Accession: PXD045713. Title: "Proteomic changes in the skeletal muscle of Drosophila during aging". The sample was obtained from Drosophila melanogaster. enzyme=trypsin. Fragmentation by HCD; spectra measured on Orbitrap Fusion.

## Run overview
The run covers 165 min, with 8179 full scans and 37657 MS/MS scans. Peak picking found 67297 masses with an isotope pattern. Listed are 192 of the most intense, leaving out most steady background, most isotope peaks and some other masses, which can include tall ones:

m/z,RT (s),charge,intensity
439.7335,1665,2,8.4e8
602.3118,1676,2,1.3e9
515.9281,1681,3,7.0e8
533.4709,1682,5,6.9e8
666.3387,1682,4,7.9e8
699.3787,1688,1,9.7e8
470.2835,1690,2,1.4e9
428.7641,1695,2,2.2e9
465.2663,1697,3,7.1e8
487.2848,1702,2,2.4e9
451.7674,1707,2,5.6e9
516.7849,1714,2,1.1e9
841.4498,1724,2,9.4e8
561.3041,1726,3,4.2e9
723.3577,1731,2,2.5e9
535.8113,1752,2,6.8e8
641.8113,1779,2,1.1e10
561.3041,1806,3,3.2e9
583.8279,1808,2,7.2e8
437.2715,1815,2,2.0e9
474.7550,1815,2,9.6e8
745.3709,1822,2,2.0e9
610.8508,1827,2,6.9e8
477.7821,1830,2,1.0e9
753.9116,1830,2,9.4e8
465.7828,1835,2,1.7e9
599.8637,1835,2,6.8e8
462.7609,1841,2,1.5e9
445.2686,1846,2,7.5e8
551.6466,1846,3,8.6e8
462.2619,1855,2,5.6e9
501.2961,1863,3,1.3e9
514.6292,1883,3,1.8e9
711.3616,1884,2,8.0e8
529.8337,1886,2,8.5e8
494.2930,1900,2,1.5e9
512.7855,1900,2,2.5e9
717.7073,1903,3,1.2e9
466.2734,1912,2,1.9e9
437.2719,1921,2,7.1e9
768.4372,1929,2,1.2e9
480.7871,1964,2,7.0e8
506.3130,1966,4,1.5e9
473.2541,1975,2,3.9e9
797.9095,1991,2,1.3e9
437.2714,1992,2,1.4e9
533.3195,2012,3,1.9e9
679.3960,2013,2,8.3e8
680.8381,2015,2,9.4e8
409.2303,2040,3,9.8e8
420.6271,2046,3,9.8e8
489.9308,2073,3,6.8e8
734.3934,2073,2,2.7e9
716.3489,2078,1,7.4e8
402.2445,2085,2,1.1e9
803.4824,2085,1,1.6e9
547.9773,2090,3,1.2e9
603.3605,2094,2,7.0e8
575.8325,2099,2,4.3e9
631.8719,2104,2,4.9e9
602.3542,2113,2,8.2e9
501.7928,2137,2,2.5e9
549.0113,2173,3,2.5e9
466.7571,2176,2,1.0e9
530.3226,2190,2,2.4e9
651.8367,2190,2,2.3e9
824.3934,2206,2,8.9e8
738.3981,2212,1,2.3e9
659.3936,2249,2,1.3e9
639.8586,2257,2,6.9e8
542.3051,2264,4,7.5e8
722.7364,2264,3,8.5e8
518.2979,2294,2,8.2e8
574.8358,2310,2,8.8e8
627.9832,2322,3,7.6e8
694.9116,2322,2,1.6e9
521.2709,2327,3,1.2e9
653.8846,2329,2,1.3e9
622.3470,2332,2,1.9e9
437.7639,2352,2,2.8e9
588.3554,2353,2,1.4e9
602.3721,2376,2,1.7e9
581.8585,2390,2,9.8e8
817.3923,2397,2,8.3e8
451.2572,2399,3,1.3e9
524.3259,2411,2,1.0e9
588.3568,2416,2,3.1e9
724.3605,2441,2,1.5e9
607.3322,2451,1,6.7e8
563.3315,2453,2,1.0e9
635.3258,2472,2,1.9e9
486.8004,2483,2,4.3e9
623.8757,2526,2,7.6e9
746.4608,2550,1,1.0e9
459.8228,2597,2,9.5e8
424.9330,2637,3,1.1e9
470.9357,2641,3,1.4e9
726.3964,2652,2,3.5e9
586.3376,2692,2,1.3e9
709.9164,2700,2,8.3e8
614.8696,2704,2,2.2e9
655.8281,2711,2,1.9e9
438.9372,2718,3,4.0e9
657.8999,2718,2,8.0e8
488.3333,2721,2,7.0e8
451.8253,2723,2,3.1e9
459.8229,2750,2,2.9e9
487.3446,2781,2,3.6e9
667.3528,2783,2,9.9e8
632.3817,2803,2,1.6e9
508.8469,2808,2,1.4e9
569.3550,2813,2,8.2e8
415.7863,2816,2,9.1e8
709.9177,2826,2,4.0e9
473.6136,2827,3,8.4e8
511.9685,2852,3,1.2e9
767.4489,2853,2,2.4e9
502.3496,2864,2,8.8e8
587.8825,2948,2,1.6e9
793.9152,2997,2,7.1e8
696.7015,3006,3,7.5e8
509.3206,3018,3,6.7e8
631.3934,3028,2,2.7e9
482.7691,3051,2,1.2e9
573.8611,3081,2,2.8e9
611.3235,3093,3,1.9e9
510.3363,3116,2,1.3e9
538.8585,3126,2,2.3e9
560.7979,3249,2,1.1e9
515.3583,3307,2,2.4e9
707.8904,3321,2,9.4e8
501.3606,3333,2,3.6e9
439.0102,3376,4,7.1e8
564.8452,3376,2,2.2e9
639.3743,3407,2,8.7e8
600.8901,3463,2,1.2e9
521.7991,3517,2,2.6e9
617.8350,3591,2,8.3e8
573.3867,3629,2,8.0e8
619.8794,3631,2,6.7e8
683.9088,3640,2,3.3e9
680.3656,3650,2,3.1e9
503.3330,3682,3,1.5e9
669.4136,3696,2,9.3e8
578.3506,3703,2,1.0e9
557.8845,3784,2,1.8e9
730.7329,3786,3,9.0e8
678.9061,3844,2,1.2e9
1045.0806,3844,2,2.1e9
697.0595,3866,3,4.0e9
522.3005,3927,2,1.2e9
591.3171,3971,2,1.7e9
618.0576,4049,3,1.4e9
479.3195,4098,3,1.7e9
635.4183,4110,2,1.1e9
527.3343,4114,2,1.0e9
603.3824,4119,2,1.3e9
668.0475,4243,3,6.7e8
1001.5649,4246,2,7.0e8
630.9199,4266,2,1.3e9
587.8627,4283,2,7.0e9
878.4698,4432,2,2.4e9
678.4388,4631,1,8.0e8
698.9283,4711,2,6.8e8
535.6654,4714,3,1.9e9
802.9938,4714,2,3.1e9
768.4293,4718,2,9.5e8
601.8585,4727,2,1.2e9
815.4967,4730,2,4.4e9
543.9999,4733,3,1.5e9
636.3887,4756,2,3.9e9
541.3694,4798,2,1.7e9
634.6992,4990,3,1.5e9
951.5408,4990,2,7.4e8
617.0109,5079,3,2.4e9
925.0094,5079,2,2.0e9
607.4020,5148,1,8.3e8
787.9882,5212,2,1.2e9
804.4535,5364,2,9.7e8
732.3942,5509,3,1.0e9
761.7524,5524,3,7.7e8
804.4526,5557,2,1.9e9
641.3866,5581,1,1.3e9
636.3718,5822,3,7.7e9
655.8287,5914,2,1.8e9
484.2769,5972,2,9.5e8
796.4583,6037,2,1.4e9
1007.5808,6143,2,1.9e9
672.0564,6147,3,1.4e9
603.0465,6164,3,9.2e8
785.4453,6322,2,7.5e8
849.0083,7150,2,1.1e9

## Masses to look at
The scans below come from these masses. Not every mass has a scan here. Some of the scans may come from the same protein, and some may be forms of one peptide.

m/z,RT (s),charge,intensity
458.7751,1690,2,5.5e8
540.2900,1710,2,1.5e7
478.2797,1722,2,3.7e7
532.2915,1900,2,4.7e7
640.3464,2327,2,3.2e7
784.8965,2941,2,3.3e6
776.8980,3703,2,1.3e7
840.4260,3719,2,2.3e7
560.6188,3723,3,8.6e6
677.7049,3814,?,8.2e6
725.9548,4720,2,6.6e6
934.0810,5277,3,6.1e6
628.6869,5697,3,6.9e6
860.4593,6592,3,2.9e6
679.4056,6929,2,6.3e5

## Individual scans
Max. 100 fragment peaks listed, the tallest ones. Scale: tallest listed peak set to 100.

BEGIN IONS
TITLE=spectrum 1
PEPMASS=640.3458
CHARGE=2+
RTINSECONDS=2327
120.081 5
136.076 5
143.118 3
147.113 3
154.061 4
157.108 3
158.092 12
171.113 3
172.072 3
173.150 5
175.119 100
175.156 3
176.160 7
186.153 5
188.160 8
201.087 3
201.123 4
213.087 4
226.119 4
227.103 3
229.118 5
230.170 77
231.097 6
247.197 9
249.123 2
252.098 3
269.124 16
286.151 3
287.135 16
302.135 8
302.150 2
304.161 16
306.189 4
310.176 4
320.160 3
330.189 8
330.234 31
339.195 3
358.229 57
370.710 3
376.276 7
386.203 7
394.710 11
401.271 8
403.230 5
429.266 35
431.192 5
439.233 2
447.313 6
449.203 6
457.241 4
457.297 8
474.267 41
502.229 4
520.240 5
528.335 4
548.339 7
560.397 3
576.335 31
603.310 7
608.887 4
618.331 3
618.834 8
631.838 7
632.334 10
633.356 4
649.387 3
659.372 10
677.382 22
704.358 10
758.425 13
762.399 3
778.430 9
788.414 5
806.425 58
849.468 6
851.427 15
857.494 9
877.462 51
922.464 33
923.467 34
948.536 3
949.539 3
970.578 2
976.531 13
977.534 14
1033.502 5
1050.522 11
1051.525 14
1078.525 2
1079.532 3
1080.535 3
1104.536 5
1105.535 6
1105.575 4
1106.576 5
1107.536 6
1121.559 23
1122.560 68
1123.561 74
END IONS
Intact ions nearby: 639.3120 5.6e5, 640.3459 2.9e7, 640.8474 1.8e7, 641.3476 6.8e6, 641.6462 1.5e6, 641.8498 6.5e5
Ranking:
  [+229.1629]-QAFTEAVER [0.99]
Assigned peaks: 175.119 y1; 304.161 y2; 403.230 y3; 474.267 y4; 603.310 y5; 704.358 y6; 851.427 y7; 922.464 y8; 358.229 b1; 429.266 b2; 576.335 b3; 677.382 b4; 806.425 b5; 877.462 b6; 976.531 b7; 1105.575 b8; 157.108 y1-H2O; 158.092 y1-NH3; 286.151 y2-H2O; 287.135 y2-NH3; 386.203 y3-NH3; 457.241 y4-NH3; 659.372 b4-H2O; 788.414 b5-H2O; 330.234 a1; 401.271 a2; 548.339 a3; 649.387 a4; 778.430 a5; 849.468 a6; 948.536 a7; 631.838 p-NH3²⁺; 143.118 int(AV-CO); 171.113 int(AV); 201.087 int(EA); 201.123 int(VE-CO); 213.087 int(TE-H2O); 229.118 int(VE); 231.097 int(TE); 249.123 int(FT); 302.135 int(TEA); 302.150 int(AFT-H2O); 320.160 int(AFT); 449.203 int(AFTE); 120.081 imm F; 230.170 tag ion; 632.334 p-NH3²⁺ iso1; 923.467 y8 iso1; 949.539 a7 iso1; 977.534 b7 iso1

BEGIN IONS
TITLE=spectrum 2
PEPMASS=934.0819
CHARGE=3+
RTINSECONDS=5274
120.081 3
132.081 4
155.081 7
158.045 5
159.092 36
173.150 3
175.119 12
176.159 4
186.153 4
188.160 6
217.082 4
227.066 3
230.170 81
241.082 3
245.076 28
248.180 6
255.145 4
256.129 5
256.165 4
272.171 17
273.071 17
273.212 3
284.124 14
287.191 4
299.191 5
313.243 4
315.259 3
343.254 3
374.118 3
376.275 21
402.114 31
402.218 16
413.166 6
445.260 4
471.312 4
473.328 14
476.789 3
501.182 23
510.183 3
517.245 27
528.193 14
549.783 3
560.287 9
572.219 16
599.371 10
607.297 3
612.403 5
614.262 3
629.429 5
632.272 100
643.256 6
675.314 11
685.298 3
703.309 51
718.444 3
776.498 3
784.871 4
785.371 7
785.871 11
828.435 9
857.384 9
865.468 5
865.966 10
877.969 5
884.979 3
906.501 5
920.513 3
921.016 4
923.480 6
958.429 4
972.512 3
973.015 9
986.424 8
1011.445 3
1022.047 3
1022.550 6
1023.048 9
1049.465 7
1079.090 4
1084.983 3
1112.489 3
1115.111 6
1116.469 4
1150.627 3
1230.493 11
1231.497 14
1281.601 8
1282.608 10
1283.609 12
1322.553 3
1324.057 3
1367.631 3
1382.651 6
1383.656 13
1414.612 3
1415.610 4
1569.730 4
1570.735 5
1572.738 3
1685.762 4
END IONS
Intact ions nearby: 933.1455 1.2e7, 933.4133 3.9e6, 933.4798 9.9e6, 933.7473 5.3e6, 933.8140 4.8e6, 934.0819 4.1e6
Ranking:
  [+229.1629]-GDDDAPGEEDWTCDCWFK[+229.1629]PR [0.90]
Assigned peaks: 175.119 y1; 272.171 y2; 629.429 y3; 776.498 y4; 1283.609 y8; 1570.735 y10; 785.871 y10²⁺; 1685.762 y11; 1049.465 y15²⁺; 1084.983 y16²⁺; 287.191 b1; 402.218 b2; 517.245 b3; 632.272 b4; 703.309 b5; 857.384 b7; 986.424 b8; 1230.493 b10; 255.145 y2-NH3; 612.403 y3-NH3; 1367.631 y9-NH3; 614.262 b4-H2O; 685.298 b5-H2O; 675.314 a5; 958.429 a8; 284.124 int(DAP); 374.118 int(EED); 413.166 int(PGEE); 528.193 int(PGEED); 120.081 imm F; 159.092 imm W; 230.170 tag ion; 1231.497 b10 iso1

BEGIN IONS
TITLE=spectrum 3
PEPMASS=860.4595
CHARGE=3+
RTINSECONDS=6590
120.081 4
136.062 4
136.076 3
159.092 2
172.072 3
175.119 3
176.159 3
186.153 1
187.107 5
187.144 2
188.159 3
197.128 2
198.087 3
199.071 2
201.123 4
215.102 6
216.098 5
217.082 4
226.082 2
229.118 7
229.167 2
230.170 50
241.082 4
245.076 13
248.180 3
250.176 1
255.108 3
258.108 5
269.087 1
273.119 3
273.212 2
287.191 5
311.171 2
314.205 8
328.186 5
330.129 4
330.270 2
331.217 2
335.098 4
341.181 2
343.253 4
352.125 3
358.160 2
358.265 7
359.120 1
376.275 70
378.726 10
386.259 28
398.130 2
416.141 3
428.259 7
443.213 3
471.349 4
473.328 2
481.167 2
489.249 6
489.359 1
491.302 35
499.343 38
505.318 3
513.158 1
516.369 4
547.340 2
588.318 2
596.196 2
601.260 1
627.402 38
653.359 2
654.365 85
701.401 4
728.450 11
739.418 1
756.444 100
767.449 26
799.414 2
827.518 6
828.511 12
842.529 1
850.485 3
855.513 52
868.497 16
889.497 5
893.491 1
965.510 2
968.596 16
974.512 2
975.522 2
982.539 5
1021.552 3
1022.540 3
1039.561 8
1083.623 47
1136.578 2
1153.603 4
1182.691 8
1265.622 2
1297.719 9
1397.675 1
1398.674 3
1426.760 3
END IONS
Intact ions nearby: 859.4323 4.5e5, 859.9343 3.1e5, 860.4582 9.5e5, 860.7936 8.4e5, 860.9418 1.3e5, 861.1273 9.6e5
Ranking:
  [+229.1629]-GVIQEVLDVDENGNTIYDK[+229.1629] [0.99]
Assigned peaks: 376.275 y1; 491.302 y2; 654.365 y3; 767.449 y4; 868.497 y5; 982.539 y6; 1039.561 y7; 1153.603 y8; 1397.675 y10; 287.191 b1; 386.259 b2; 499.343 b3; 627.402 b4; 756.444 b5; 855.513 b6; 968.596 b7; 1083.623 b8; 1182.691 b9; 1297.719 b10; 1426.760 b11; 850.485 y5-H2O; 965.510 y6-NH3; 1021.552 y7-H2O; 1022.540 y7-NH3; 1136.578 y8-NH3; 1265.622 y9-NH3; 739.418 b5-NH3; 358.265 a2; 471.349 a3; 728.450 a5; 827.518 a6; 172.072 int(NG); 187.107 int(DV-CO); 198.087 int(NT-H2O); 201.123 int(EV-CO); 215.102 int(DV); 216.098 int(NT); 217.082 int(DE-CO); 229.118 int(EV); 245.076 int(DE); 255.108 int(GNT-H2O); 258.108 int(QE); 273.119 int(GNT); 328.186 int(VLD); 330.129 int(DVD); 359.120 int(DEN); 416.141 int(DENG); 443.213 int(LDVD); 136.076 imm Y; 230.170 tag ion

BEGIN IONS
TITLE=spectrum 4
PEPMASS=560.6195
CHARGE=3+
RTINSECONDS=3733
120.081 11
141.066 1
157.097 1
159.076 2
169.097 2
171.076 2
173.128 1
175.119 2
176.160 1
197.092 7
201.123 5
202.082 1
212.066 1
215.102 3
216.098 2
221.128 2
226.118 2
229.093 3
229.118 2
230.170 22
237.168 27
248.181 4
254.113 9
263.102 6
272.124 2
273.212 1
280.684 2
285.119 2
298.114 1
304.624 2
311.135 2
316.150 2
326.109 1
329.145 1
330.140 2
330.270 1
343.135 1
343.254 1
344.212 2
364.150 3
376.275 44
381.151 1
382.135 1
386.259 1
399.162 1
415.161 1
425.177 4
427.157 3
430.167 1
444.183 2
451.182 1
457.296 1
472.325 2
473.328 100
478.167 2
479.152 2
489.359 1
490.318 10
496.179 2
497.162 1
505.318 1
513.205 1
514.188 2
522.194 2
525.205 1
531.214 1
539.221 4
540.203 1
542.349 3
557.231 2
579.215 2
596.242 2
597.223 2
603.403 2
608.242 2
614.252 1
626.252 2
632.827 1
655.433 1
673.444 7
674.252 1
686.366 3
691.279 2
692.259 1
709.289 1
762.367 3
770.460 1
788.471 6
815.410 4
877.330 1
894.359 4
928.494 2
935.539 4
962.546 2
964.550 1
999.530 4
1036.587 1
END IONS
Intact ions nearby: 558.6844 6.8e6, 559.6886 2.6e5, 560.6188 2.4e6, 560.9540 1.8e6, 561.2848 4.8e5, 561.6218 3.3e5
Ranking:
  [+42.0106]-ATGGNNSTFDLSPK[+229.1629] [0.99]
Assigned peaks: 376.275 y1; 473.328 y2; 237.168 y2²⁺; 280.684 y3²⁺; 673.444 y4; 788.471 y5; 935.539 y6; 1036.587 y7; 215.102 b2; 272.124 b3; 329.145 b4; 557.231 b6; 542.349 y3-H2O; 655.433 y4-H2O; 770.460 y5-H2O; 197.092 b2-H2O; 254.113 b3-H2O; 311.135 b4-H2O; 425.177 b5-H2O; 539.221 b6-H2O; 540.203 b6-NH3; 626.252 b7-H2O; 141.066 int(TG-H2O); 159.076 int(TG); 173.128 int(LS-CO); 201.123 int(LS); 202.082 int(NS); 216.098 int(TGG); 229.093 int(NN); 229.118 int(DL); 263.102 int(FD); 316.150 int(DLS); 330.140 int(TGGN); 343.135 int(GGNN); 364.150 int(TFD); 451.182 int(STFD); 120.081 imm F; 230.170 tag ion

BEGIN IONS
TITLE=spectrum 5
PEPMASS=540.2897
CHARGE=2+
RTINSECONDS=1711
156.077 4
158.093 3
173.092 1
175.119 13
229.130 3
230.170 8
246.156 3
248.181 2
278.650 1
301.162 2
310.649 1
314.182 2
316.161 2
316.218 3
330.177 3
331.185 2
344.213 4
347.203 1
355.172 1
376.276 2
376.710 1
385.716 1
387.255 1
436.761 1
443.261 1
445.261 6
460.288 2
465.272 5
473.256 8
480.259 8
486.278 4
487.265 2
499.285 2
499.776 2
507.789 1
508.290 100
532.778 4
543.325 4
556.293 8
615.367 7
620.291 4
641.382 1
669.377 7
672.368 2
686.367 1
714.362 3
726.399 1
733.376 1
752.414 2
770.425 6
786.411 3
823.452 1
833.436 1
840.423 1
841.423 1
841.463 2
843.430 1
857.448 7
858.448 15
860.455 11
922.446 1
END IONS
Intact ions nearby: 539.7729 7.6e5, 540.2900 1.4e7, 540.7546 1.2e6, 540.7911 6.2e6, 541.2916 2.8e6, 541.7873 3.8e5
Ranking:
  [+229.1629]-NEM[+15.9949]ITAR [0.99]
Assigned peaks: 175.119 y1; 246.156 y2; 347.203 y3; 460.288 y4; 344.213 b1; 473.256 b2; 620.291 b3; 733.376 b4; 158.093 y1-NH3; 229.130 y2-NH3; 330.177 y3-NH3; 443.261 y4-NH3; 543.325 y5-CH4SO; 672.368 y6-CH4SO; 556.293 b3-CH4SO; 669.377 b4-CH4SO; 770.425 b5-CH4SO; 841.463 b6-CH4SO; 316.218 a1; 445.261 a2; 508.290 p-CH4SO²⁺; 230.170 tag ion

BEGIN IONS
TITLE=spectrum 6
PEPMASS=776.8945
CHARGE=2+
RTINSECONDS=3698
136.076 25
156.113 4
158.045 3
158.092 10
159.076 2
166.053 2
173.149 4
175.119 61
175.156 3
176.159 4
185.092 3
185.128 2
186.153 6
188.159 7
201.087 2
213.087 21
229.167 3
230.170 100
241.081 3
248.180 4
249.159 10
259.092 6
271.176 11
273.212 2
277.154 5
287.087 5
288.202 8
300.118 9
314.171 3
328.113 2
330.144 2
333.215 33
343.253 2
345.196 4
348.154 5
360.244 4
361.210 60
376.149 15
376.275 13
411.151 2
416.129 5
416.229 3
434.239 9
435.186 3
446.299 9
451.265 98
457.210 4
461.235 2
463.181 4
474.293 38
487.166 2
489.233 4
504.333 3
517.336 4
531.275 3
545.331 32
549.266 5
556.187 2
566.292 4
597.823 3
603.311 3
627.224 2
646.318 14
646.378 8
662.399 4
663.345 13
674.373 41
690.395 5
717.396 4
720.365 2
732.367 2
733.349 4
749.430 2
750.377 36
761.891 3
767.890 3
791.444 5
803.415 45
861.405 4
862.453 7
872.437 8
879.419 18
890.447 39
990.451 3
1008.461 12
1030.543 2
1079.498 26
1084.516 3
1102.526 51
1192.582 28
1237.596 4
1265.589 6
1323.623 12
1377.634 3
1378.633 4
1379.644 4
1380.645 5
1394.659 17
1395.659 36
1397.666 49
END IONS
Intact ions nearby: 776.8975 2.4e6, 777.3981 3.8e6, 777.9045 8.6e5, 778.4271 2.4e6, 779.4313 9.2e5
Ranking:
  [+229.1629]-MLAEESPDYLR [0.99]
Assigned peaks: 175.119 y1; 288.202 y2; 451.265 y3; 566.292 y4; 663.345 y5; 750.377 y6; 879.419 y7; 1008.461 y8; 1079.498 y9; 1192.582 y10; 361.210 b1; 474.293 b2; 545.331 b3; 674.373 b4; 803.415 b5; 890.447 b6; 1102.526 b8; 1265.589 b9; 158.092 y1-NH3; 271.176 y2-NH3; 434.239 y3-NH3; 549.266 y4-NH3; 646.318 y5-NH3; 732.367 y6-H2O; 733.349 y6-NH3; 861.405 y7-H2O; 990.451 y8-H2O; 872.437 b6-H2O; 1084.516 b8-H2O; 333.215 a1; 446.299 a2; 517.336 a3; 646.378 a4; 862.453 a6; 1237.596 a9; 767.890 p-H2O²⁺; 185.092 int(SP); 185.128 int(LA); 201.087 int(AE); 213.087 int(PD); 241.081 int(EE-H2O); 249.159 int(YL-CO); 259.092 int(EE); 277.154 int(YL); 300.118 int(SPD); 314.171 int(LAE); 376.149 int(PDY); 463.181 int(SPDY); 489.233 int(PDYL); 136.076 imm Y; 230.170 tag ion

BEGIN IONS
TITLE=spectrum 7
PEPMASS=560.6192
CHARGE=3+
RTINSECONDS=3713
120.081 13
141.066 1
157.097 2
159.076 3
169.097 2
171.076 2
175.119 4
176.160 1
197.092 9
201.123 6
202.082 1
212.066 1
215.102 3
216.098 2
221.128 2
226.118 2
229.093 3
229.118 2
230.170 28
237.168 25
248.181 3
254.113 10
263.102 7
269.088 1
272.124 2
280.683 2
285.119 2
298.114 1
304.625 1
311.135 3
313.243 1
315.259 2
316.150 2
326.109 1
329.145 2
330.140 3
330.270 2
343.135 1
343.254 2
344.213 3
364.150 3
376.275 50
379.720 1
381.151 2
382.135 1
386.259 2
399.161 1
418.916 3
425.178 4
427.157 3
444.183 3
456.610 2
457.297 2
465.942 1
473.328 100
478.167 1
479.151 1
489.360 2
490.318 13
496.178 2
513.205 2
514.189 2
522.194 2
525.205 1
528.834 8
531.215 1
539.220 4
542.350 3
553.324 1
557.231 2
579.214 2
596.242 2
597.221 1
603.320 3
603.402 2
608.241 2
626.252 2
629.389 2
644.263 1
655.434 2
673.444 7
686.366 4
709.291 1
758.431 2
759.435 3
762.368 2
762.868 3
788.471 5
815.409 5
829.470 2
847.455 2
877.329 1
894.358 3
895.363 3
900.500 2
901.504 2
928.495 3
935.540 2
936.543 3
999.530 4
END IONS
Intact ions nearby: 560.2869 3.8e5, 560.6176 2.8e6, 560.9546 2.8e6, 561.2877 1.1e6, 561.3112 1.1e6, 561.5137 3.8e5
The same precursor as scan 4 and at about the same time. Shared peaks include scan 4's b6, y1, y2, y2²⁺, y3²⁺, y4, y5 and y6.
Ranking:
  [+42.0106]-ATGGNNSTFDLSPK[+229.1629] [0.99]
Assigned peaks: 376.275 y1; 473.328 y2; 237.168 y2²⁺; 280.683 y3²⁺; 673.444 y4; 788.471 y5; 935.540 y6; 215.102 b2; 272.124 b3; 329.145 b4; 557.231 b6; 644.263 b7; 542.350 y3-H2O; 655.434 y4-H2O; 197.092 b2-H2O; 254.113 b3-H2O; 311.135 b4-H2O; 425.178 b5-H2O; 539.220 b6-H2O; 626.252 b7-H2O; 141.066 int(TG-H2O); 159.076 int(TG); 201.123 int(LS); 202.082 int(NS); 216.098 int(TGG); 229.093 int(NN); 229.118 int(DL); 263.102 int(FD); 316.150 int(DLS); 330.140 int(TGGN); 343.135 int(GGNN); 364.150 int(TFD); 120.081 imm F; 230.170 tag ion

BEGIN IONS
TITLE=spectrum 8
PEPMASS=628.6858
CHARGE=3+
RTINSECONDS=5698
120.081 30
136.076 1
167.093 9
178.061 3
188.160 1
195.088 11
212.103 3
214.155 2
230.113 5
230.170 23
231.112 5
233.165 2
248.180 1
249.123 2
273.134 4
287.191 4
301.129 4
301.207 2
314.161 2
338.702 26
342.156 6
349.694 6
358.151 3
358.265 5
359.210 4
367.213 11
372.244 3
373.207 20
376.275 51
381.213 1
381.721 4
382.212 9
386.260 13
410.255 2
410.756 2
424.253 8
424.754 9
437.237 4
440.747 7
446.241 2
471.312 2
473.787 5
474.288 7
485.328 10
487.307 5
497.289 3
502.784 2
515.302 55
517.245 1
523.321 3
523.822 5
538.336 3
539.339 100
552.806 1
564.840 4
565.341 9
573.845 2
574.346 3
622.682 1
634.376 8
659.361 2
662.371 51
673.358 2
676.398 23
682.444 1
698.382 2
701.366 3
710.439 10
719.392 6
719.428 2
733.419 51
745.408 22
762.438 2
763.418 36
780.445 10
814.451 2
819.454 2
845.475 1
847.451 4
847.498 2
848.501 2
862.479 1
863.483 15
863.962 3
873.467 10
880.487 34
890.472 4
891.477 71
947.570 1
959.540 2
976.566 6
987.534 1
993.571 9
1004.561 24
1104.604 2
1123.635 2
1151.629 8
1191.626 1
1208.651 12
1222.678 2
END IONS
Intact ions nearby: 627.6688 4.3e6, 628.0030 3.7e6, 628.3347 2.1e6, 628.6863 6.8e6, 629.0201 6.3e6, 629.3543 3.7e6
Ranking:
  [+229.1629]-GVEFTQLFGHYK[+229.1629] [0.99]
Assigned peaks: 376.275 y1; 539.339 y2; 676.398 y3; 338.702 y3²⁺; 733.419 y4; 367.213 y4²⁺; 880.487 y5; 440.747 y5²⁺; 993.571 y6; 497.289 y6²⁺; 1222.678 y8; 287.191 b1; 386.260 b2; 515.302 b3; 662.371 b4; 763.418 b5; 891.477 b6; 1004.561 b7; 1151.629 b8; 1208.651 b9; 673.358 b10²⁺; 1104.604 y7-NH3; 552.806 y7-NH3²⁺; 745.408 b5-H2O; 873.467 b6-H2O; 987.534 b7-NH3; 1191.626 b9-NH3; 358.265 a2; 487.307 a3; 634.376 a4; 863.483 a6; 976.566 a7; 1123.635 a8; 622.682 p-H2O³⁺; 167.093 int(GH-CO); 195.088 int(GH); 212.103 int(TQ-H2O); 230.113 int(TQ); 231.112 int(FT-H2O); 249.123 int(FT); 273.134 int(HY-CO); 301.129 int(HY); 342.156 int(FGH); 358.151 int(GHY); 446.241 int(QLFG); 120.081 imm F; 136.076 imm Y; 230.170 tag ion

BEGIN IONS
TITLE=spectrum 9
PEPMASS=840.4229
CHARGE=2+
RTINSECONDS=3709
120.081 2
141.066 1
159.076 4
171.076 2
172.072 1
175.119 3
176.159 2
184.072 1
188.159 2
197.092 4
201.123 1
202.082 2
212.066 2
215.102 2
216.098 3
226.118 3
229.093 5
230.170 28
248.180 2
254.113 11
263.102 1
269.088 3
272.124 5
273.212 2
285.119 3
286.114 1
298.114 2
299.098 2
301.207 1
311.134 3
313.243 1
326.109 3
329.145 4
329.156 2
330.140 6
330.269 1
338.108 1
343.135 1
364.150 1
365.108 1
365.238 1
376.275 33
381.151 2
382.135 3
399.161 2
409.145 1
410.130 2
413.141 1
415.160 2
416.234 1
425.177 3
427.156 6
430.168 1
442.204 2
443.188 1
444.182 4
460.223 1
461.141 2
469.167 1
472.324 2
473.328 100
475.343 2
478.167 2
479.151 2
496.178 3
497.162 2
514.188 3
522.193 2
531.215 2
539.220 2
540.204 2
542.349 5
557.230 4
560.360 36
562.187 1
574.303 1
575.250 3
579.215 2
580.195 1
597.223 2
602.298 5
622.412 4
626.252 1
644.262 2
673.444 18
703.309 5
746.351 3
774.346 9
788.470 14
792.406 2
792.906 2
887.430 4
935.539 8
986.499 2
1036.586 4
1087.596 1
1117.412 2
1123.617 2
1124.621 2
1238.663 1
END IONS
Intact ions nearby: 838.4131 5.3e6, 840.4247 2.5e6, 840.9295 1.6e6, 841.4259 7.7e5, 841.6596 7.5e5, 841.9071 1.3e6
The same neutral mass as scan 7, in a different charge state and at about the same time. Recurring here: scan 7's b4, b6, b7, y1, y2, y4, y5 and y6.
Ranking:
  [+42.0106]-ATGGNNSTFDLSPK[+229.1629] [0.99]
Assigned peaks: 376.275 y1; 473.328 y2; 560.360 y3; 673.444 y4; 788.470 y5; 935.539 y6; 1036.586 y7; 1123.617 y8; 215.102 b2; 272.124 b3; 329.145 b4; 443.188 b5; 557.230 b6; 644.262 b7; 542.349 y3-H2O; 197.092 b2-H2O; 254.113 b3-H2O; 311.134 b4-H2O; 425.177 b5-H2O; 539.220 b6-H2O; 540.204 b6-NH3; 626.252 b7-H2O; 141.066 int(TG-H2O); 159.076 int(TG); 172.072 int(GN); 184.072 int(NS-H2O); 201.123 int(LS); 202.082 int(NS); 216.098 int(TGG); 229.093 int(NN); 263.102 int(FD); 286.114 int(GNN); 330.140 int(TGGN); 343.135 int(GGNN); 364.150 int(TFD); 120.081 imm F; 230.170 tag ion; 1124.621 y8 iso1

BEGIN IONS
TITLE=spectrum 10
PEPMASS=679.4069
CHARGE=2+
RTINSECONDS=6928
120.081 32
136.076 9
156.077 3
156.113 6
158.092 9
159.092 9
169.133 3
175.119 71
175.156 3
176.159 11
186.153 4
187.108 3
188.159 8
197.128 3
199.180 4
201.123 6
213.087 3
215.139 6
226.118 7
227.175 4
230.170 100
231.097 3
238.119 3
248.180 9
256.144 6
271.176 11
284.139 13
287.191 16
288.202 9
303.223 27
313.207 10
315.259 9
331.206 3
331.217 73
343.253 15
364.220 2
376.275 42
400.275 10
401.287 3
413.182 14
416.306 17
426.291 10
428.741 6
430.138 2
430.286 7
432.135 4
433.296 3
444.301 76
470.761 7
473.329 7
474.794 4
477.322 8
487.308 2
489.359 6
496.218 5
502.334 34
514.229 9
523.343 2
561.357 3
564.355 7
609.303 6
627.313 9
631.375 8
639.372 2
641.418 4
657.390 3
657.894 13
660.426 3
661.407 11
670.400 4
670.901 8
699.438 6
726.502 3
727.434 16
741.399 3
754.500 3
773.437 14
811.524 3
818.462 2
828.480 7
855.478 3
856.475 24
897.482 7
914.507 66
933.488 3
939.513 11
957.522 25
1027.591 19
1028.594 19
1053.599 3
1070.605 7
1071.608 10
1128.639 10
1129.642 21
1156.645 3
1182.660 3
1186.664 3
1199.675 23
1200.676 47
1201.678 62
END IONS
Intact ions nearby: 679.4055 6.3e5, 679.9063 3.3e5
Ranking:
  [+229.1629]-TLPWETLLR [0.99]
Assigned peaks: 175.119 y1; 288.202 y2; 401.287 y3; 502.334 y4; 631.375 y5; 914.507 y7; 1027.591 y8; 331.217 b1; 444.301 b2; 727.434 b4; 856.475 b5; 957.522 b6; 1070.605 b7; 158.092 y1-NH3; 271.176 y2-NH3; 897.482 y7-NH3; 426.291 b2-H2O; 523.343 b3-H2O; 939.513 b6-H2O; 303.223 a1; 416.306 a2; 699.438 a4; 828.480 a5; 670.400 p-H2O²⁺; 197.128 int(TL-H2O); 199.180 int(LL-CO); 213.087 int(ET-H2O); 215.139 int(TL); 227.175 int(LL); 231.097 int(ET); 256.144 int(PW-CO); 284.139 int(PW); 413.182 int(PWE); 514.229 int(PWET); 627.313 int(PWETL); 159.092 imm W; 230.170 tag ion; 1028.594 y8 iso1

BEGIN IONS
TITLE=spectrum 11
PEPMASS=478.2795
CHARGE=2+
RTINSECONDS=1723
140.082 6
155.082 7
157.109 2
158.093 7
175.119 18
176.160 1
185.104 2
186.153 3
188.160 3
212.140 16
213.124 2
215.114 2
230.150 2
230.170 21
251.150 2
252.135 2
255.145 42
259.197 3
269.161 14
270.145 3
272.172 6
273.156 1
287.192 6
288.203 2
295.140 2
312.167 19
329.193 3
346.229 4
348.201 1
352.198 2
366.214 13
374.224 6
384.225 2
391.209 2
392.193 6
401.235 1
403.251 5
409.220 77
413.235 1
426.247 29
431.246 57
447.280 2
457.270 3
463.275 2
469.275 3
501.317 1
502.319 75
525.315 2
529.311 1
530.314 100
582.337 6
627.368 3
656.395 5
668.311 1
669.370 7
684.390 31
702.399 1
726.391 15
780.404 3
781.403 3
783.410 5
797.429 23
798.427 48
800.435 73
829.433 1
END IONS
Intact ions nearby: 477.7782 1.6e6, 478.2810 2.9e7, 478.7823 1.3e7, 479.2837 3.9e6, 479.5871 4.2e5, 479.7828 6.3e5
Ranking:
  [+229.1629]-GSGVPGPR [0.99]
Assigned peaks: 175.119 y1; 272.172 y2; 329.193 y3; 426.247 y4; 525.315 y5; 582.337 y6; 669.370 y7; 287.192 b1; 374.224 b2; 431.246 b3; 530.314 b4; 627.368 b5; 684.390 b6; 157.109 y1-H2O; 158.093 y1-NH3; 255.145 y2-NH3; 312.167 y3-NH3; 409.220 y4-NH3; 413.235 b3-H2O; 259.197 a1; 346.229 a2; 403.251 a3; 502.319 a4; 656.395 a6; 469.275 p-H2O²⁺; 155.082 int(PG); 252.135 int(PGP); 230.170 tag ion

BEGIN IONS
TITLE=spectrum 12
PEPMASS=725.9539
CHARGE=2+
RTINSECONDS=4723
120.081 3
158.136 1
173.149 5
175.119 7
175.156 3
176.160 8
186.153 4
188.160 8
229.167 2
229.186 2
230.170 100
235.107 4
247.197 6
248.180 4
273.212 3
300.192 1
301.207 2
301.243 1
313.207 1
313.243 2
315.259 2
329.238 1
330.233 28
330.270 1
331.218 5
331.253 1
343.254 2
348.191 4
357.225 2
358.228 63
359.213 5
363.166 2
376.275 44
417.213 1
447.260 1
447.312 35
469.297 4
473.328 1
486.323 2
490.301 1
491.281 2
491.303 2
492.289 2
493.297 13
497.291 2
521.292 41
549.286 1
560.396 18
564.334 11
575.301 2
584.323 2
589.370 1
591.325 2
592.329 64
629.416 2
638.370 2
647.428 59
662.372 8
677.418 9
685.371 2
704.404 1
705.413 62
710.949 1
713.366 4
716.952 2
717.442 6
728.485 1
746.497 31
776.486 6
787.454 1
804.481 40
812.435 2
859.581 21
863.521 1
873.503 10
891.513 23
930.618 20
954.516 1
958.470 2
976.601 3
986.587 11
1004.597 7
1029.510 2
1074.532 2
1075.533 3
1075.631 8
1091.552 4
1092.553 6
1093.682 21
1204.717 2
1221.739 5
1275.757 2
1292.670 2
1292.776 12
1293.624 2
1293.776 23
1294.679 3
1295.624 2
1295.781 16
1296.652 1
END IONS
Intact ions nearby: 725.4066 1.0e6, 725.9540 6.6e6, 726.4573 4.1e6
Ranking:
  [+229.1629]-QYALVSLAK[+229.1629] [0.99]
Assigned peaks: 376.275 y1; 447.312 y2; 560.396 y3; 647.428 y4; 746.497 y5; 859.581 y6; 930.618 y7; 1093.682 y8; 358.228 b1; 521.292 b2; 592.329 b3; 705.413 b4; 804.481 b5; 891.513 b6; 1004.597 b7; 1075.631 b8; 629.416 y4-H2O; 728.485 y5-H2O; 575.301 b3-NH3; 787.454 b5-NH3; 873.503 b6-H2O; 986.587 b7-H2O; 330.233 a1; 493.297 a2; 564.334 a3; 677.418 a4; 776.486 a5; 863.521 a6; 976.601 a7; 716.952 p-H2O²⁺; 717.442 p-NH3²⁺; 235.107 int(YA); 300.192 int(LVS); 348.191 int(YAL); 447.260 int(YALV); 230.170 tag ion

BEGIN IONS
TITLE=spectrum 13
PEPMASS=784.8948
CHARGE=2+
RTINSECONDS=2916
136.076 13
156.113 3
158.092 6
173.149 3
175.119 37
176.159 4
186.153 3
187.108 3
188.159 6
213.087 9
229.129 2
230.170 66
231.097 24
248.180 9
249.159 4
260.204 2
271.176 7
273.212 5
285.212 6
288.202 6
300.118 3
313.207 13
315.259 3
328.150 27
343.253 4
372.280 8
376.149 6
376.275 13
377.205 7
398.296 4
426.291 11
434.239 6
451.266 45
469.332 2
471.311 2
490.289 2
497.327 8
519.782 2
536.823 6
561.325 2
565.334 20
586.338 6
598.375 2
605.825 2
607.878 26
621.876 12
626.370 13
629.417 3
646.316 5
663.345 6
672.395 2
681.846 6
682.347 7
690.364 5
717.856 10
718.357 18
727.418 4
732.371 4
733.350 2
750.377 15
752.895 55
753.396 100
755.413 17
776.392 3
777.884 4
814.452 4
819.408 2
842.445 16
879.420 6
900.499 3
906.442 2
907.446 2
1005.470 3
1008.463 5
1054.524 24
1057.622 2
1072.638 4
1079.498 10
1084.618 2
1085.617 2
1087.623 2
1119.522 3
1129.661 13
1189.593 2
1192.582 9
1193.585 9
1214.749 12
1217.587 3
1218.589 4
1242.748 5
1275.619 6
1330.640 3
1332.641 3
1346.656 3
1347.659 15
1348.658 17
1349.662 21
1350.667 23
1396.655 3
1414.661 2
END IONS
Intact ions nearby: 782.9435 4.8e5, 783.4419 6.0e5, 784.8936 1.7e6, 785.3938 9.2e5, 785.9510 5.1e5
Against scan 6, this peptide measures about 16.00 Da heavier. Recurring here: that scan's y2, y3, y5, y6, y7, y8, y9 and y10. Moved by the same mass: scan 6's b1 to 377.205, b2 to 490.289, b3 to 561.325, b4 to 690.364, b5 to 819.408.
Ranking:
  [+229.1629]-M[+15.9949]LAEESPDYLR [0.99]
Assigned peaks: 175.119 y1; 288.202 y2; 451.266 y3; 663.345 y5; 750.377 y6; 879.420 y7; 1008.463 y8; 1079.498 y9; 1192.582 y10; 377.205 b1; 490.289 b2; 561.325 b3; 690.364 b4; 819.408 b5; 906.442 b6; 158.092 y1-NH3; 271.176 y2-NH3; 434.239 y3-NH3; 646.316 y5-NH3; 732.371 y6-H2O; 733.350 y6-NH3; 426.291 b2-CH4SO; 497.327 b3-CH4SO; 626.370 b4-CH4SO; 755.413 b5-CH4SO; 842.445 b6-CH4SO; 1054.524 b8-CH4SO; 1217.587 b9-CH4SO; 752.895 p-CH4SO²⁺; 300.118 int(SPD); 376.149 int(PDY); 136.076 imm Y; 230.170 tag ion; 753.396 p-CH4SO²⁺ iso1; 907.446 b6 iso1; 1193.585 y10 iso1; 1218.589 b9-CH4SO iso1

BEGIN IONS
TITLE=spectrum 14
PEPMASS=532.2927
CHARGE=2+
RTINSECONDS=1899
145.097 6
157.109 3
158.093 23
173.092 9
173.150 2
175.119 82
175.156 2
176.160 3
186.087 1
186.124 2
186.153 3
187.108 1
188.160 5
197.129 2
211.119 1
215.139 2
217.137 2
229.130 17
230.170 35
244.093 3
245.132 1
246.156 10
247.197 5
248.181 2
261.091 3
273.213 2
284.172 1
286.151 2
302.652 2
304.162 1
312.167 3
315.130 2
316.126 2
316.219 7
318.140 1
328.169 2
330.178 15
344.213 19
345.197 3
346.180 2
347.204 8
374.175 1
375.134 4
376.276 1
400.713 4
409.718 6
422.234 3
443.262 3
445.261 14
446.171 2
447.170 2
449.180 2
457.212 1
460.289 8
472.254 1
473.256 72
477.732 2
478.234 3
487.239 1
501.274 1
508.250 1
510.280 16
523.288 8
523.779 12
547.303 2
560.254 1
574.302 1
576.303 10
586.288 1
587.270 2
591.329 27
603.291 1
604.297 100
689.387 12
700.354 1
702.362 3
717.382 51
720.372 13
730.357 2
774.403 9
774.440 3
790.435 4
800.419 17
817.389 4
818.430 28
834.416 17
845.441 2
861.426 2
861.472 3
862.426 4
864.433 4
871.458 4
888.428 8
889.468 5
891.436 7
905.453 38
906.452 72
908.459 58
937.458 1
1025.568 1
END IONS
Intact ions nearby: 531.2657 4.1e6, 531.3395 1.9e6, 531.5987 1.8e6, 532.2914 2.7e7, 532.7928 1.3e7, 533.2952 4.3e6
Relative to scan 5, this peptide measures about 15.99 Da lighter. The peaks in common include scan 5's b1, b2, y1, y2, y3 and y4. Shifted by that mass: that scan's b3 to 604.297, b4 to 717.382.
Ranking:
  [+229.1629]-NEMITAR [0.99]
Assigned peaks: 175.119 y1; 246.156 y2; 347.204 y3; 460.289 y4; 591.329 y5; 720.372 y6; 344.213 b1; 473.256 b2; 604.297 b3; 717.382 b4; 818.430 b5; 889.468 b6; 157.109 y1-H2O; 158.093 y1-NH3; 229.130 y2-NH3; 330.178 y3-NH3; 443.262 y4-NH3; 574.302 y5-NH3; 702.362 y6-H2O; 586.288 b3-H2O; 587.270 b3-NH3; 700.354 b4-NH3; 800.419 b5-H2O; 871.458 b6-H2O; 316.219 a1; 445.261 a2; 576.303 a3; 689.387 a4; 790.435 a5; 861.472 a6; 523.288 p-H2O²⁺; 523.779 p-NH3²⁺; 145.097 int(TA-CO); 173.092 int(TA); 197.129 int(IT-H2O); 215.139 int(IT); 217.137 int(MI-CO); 245.132 int(MI); 261.091 int(EM); 328.169 int(MIT-H2O); 346.180 int(MIT); 374.175 int(EMI); 230.170 tag ion

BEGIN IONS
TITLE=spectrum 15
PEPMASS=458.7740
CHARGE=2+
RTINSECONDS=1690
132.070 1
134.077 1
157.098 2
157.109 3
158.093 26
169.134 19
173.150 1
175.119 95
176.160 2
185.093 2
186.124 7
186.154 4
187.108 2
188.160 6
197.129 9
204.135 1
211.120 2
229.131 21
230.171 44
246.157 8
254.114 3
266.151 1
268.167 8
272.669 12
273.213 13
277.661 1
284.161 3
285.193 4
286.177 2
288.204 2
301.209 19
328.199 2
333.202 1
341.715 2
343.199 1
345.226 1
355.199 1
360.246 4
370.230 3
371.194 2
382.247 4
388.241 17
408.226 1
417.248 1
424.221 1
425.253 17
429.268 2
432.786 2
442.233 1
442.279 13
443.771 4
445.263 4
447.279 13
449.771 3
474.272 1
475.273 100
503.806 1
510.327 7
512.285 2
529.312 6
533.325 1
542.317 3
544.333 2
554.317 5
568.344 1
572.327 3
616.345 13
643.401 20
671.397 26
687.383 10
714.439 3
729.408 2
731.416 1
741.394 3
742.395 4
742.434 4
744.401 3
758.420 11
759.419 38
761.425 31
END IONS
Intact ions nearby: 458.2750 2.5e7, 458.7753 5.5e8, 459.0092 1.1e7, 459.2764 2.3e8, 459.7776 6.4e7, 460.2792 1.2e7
Ranking:
  [+229.1629]-ASSPVAR [0.99]
Assigned peaks: 175.119 y1; 246.157 y2; 345.226 y3; 442.279 y4; 529.312 y5; 616.345 y6; 301.209 b1; 388.241 b2; 475.273 b3; 572.327 b4; 671.397 b5; 742.434 b6; 157.109 y1-H2O; 158.093 y1-NH3; 229.131 y2-NH3; 328.199 y3-NH3; 425.253 y4-NH3; 512.285 y5-NH3; 370.230 b2-H2O; 554.317 b4-H2O; 273.213 a1; 360.246 a2; 447.279 a3; 544.333 a4; 643.401 a5; 714.439 a6; 449.771 p-H2O²⁺; 157.098 int(SP-CO); 169.134 int(PV-CO); 185.093 int(SP); 197.129 int(PV); 266.151 int(SPV-H2O); 268.167 int(PVA); 284.161 int(SPV); 355.199 int(SPVA); 371.194 int(SSPV); 230.171 tag ion

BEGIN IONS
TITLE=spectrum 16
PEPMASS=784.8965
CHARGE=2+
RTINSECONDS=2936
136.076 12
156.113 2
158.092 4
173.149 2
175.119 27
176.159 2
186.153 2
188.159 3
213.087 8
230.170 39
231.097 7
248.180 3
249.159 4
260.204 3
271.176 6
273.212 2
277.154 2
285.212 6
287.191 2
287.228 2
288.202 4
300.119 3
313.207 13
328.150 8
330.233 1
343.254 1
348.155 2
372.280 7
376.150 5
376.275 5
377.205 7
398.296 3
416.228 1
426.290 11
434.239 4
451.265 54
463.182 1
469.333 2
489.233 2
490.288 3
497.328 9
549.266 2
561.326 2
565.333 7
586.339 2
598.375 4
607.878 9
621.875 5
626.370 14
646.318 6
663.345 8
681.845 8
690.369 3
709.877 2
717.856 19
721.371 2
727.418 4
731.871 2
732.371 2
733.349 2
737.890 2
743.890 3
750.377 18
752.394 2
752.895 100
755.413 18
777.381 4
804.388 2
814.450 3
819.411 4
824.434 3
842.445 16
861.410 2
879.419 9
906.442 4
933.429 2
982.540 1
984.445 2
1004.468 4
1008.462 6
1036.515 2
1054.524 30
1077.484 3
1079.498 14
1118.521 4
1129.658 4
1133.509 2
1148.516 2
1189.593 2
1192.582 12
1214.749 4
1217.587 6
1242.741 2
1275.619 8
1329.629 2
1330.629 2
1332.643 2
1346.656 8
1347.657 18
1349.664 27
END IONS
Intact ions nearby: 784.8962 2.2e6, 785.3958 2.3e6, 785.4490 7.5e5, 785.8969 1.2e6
The same precursor as scan 13 and at about the same time. Recurring here: that scan's y2, y3, y5, y6, y7, y8, y9 and y10.
Ranking:
  [+229.1629]-M[+15.9949]LAEESPDYLR [0.99]
Assigned peaks: 175.119 y1; 288.202 y2; 451.265 y3; 663.345 y5; 750.377 y6; 879.419 y7; 1008.462 y8; 1079.498 y9; 1192.582 y10; 377.205 b1; 490.288 b2; 561.326 b3; 690.369 b4; 819.411 b5; 906.442 b6; 1118.521 b8; 158.092 y1-NH3; 271.176 y2-NH3; 434.239 y3-NH3; 549.266 y4-NH3; 646.318 y5-NH3; 732.371 y6-H2O; 733.349 y6-NH3; 861.410 y7-H2O; 426.290 b2-CH4SO; 497.328 b3-CH4SO; 626.370 b4-CH4SO; 755.413 b5-CH4SO; 842.445 b6-CH4SO; 1054.524 b8-CH4SO; 1217.587 b9-CH4SO; 752.895 p-CH4SO²⁺; 300.119 int(SPD); 376.150 int(PDY); 463.182 int(SPDY); 489.233 int(PDYL); 136.076 imm Y; 230.170 tag ion

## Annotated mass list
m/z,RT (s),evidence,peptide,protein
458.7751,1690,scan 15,[+229.1629]-ASSPVAR,Mf5 protein (Q9VFC7)
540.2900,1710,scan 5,[+229.1629]-NEM[+15.9949]ITAR,Marc
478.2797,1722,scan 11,[+229.1629]-GSGVPGPR,osy
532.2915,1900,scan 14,[+229.1629]-NEMITAR,Marc
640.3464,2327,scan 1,[+229.1629]-QAFTEAVER,AP-1gamma
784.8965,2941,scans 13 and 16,[+229.1629]-M[+15.9949]LAEESPDYLR,osy
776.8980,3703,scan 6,[+229.1629]-MLAEESPDYLR,osy
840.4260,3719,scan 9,[+42.0106]-ATGGNNSTFDLSPK[+229.1629],Marc
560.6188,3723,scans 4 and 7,[+42.0106]-ATGGNNSTFDLSPK[+229.1629],Marc
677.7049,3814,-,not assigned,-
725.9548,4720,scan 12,[+229.1629]-QYALVSLAK[+229.1629],AP-1gamma
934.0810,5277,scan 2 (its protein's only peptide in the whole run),[+229.1629]-GDDDAPGEEDWTCDCWFK[+229.1629]PR,FI06453p (A1ZAI8) (rests on one peptide)
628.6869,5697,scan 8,[+229.1629]-GVEFTQLFGHYK[+229.1629],AP-1gamma
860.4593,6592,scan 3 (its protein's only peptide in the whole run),[+229.1629]-GVIQEVLDVDENGNTIYDK[+229.1629],Sfp78E (rests on one peptide)
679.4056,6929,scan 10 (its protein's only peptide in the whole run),[+229.1629]-TLPWETLLR,wkd (rests on one peptide)

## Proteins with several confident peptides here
- Scans 1, 8 and 12: 3 peptides of AP-1 complex subunit gamma (AP-1gamma, Q7KVR8). These scans cover residues 31-39, 574-582 and 613-624 of its 982 residues.
- Scans 4, 5, 7, 9 and 14: 2 peptides of RH59033p (Marc, Q8SXE5). These scans cover residues 2-15 and 100-106 of its 340 residues.
- Scans 6, 11, 13 and 16: 2 peptides of Oskyddad, isoform A (osy, Q86P18). These scans cover residues 119-126 and 260-270 of its 777 residues.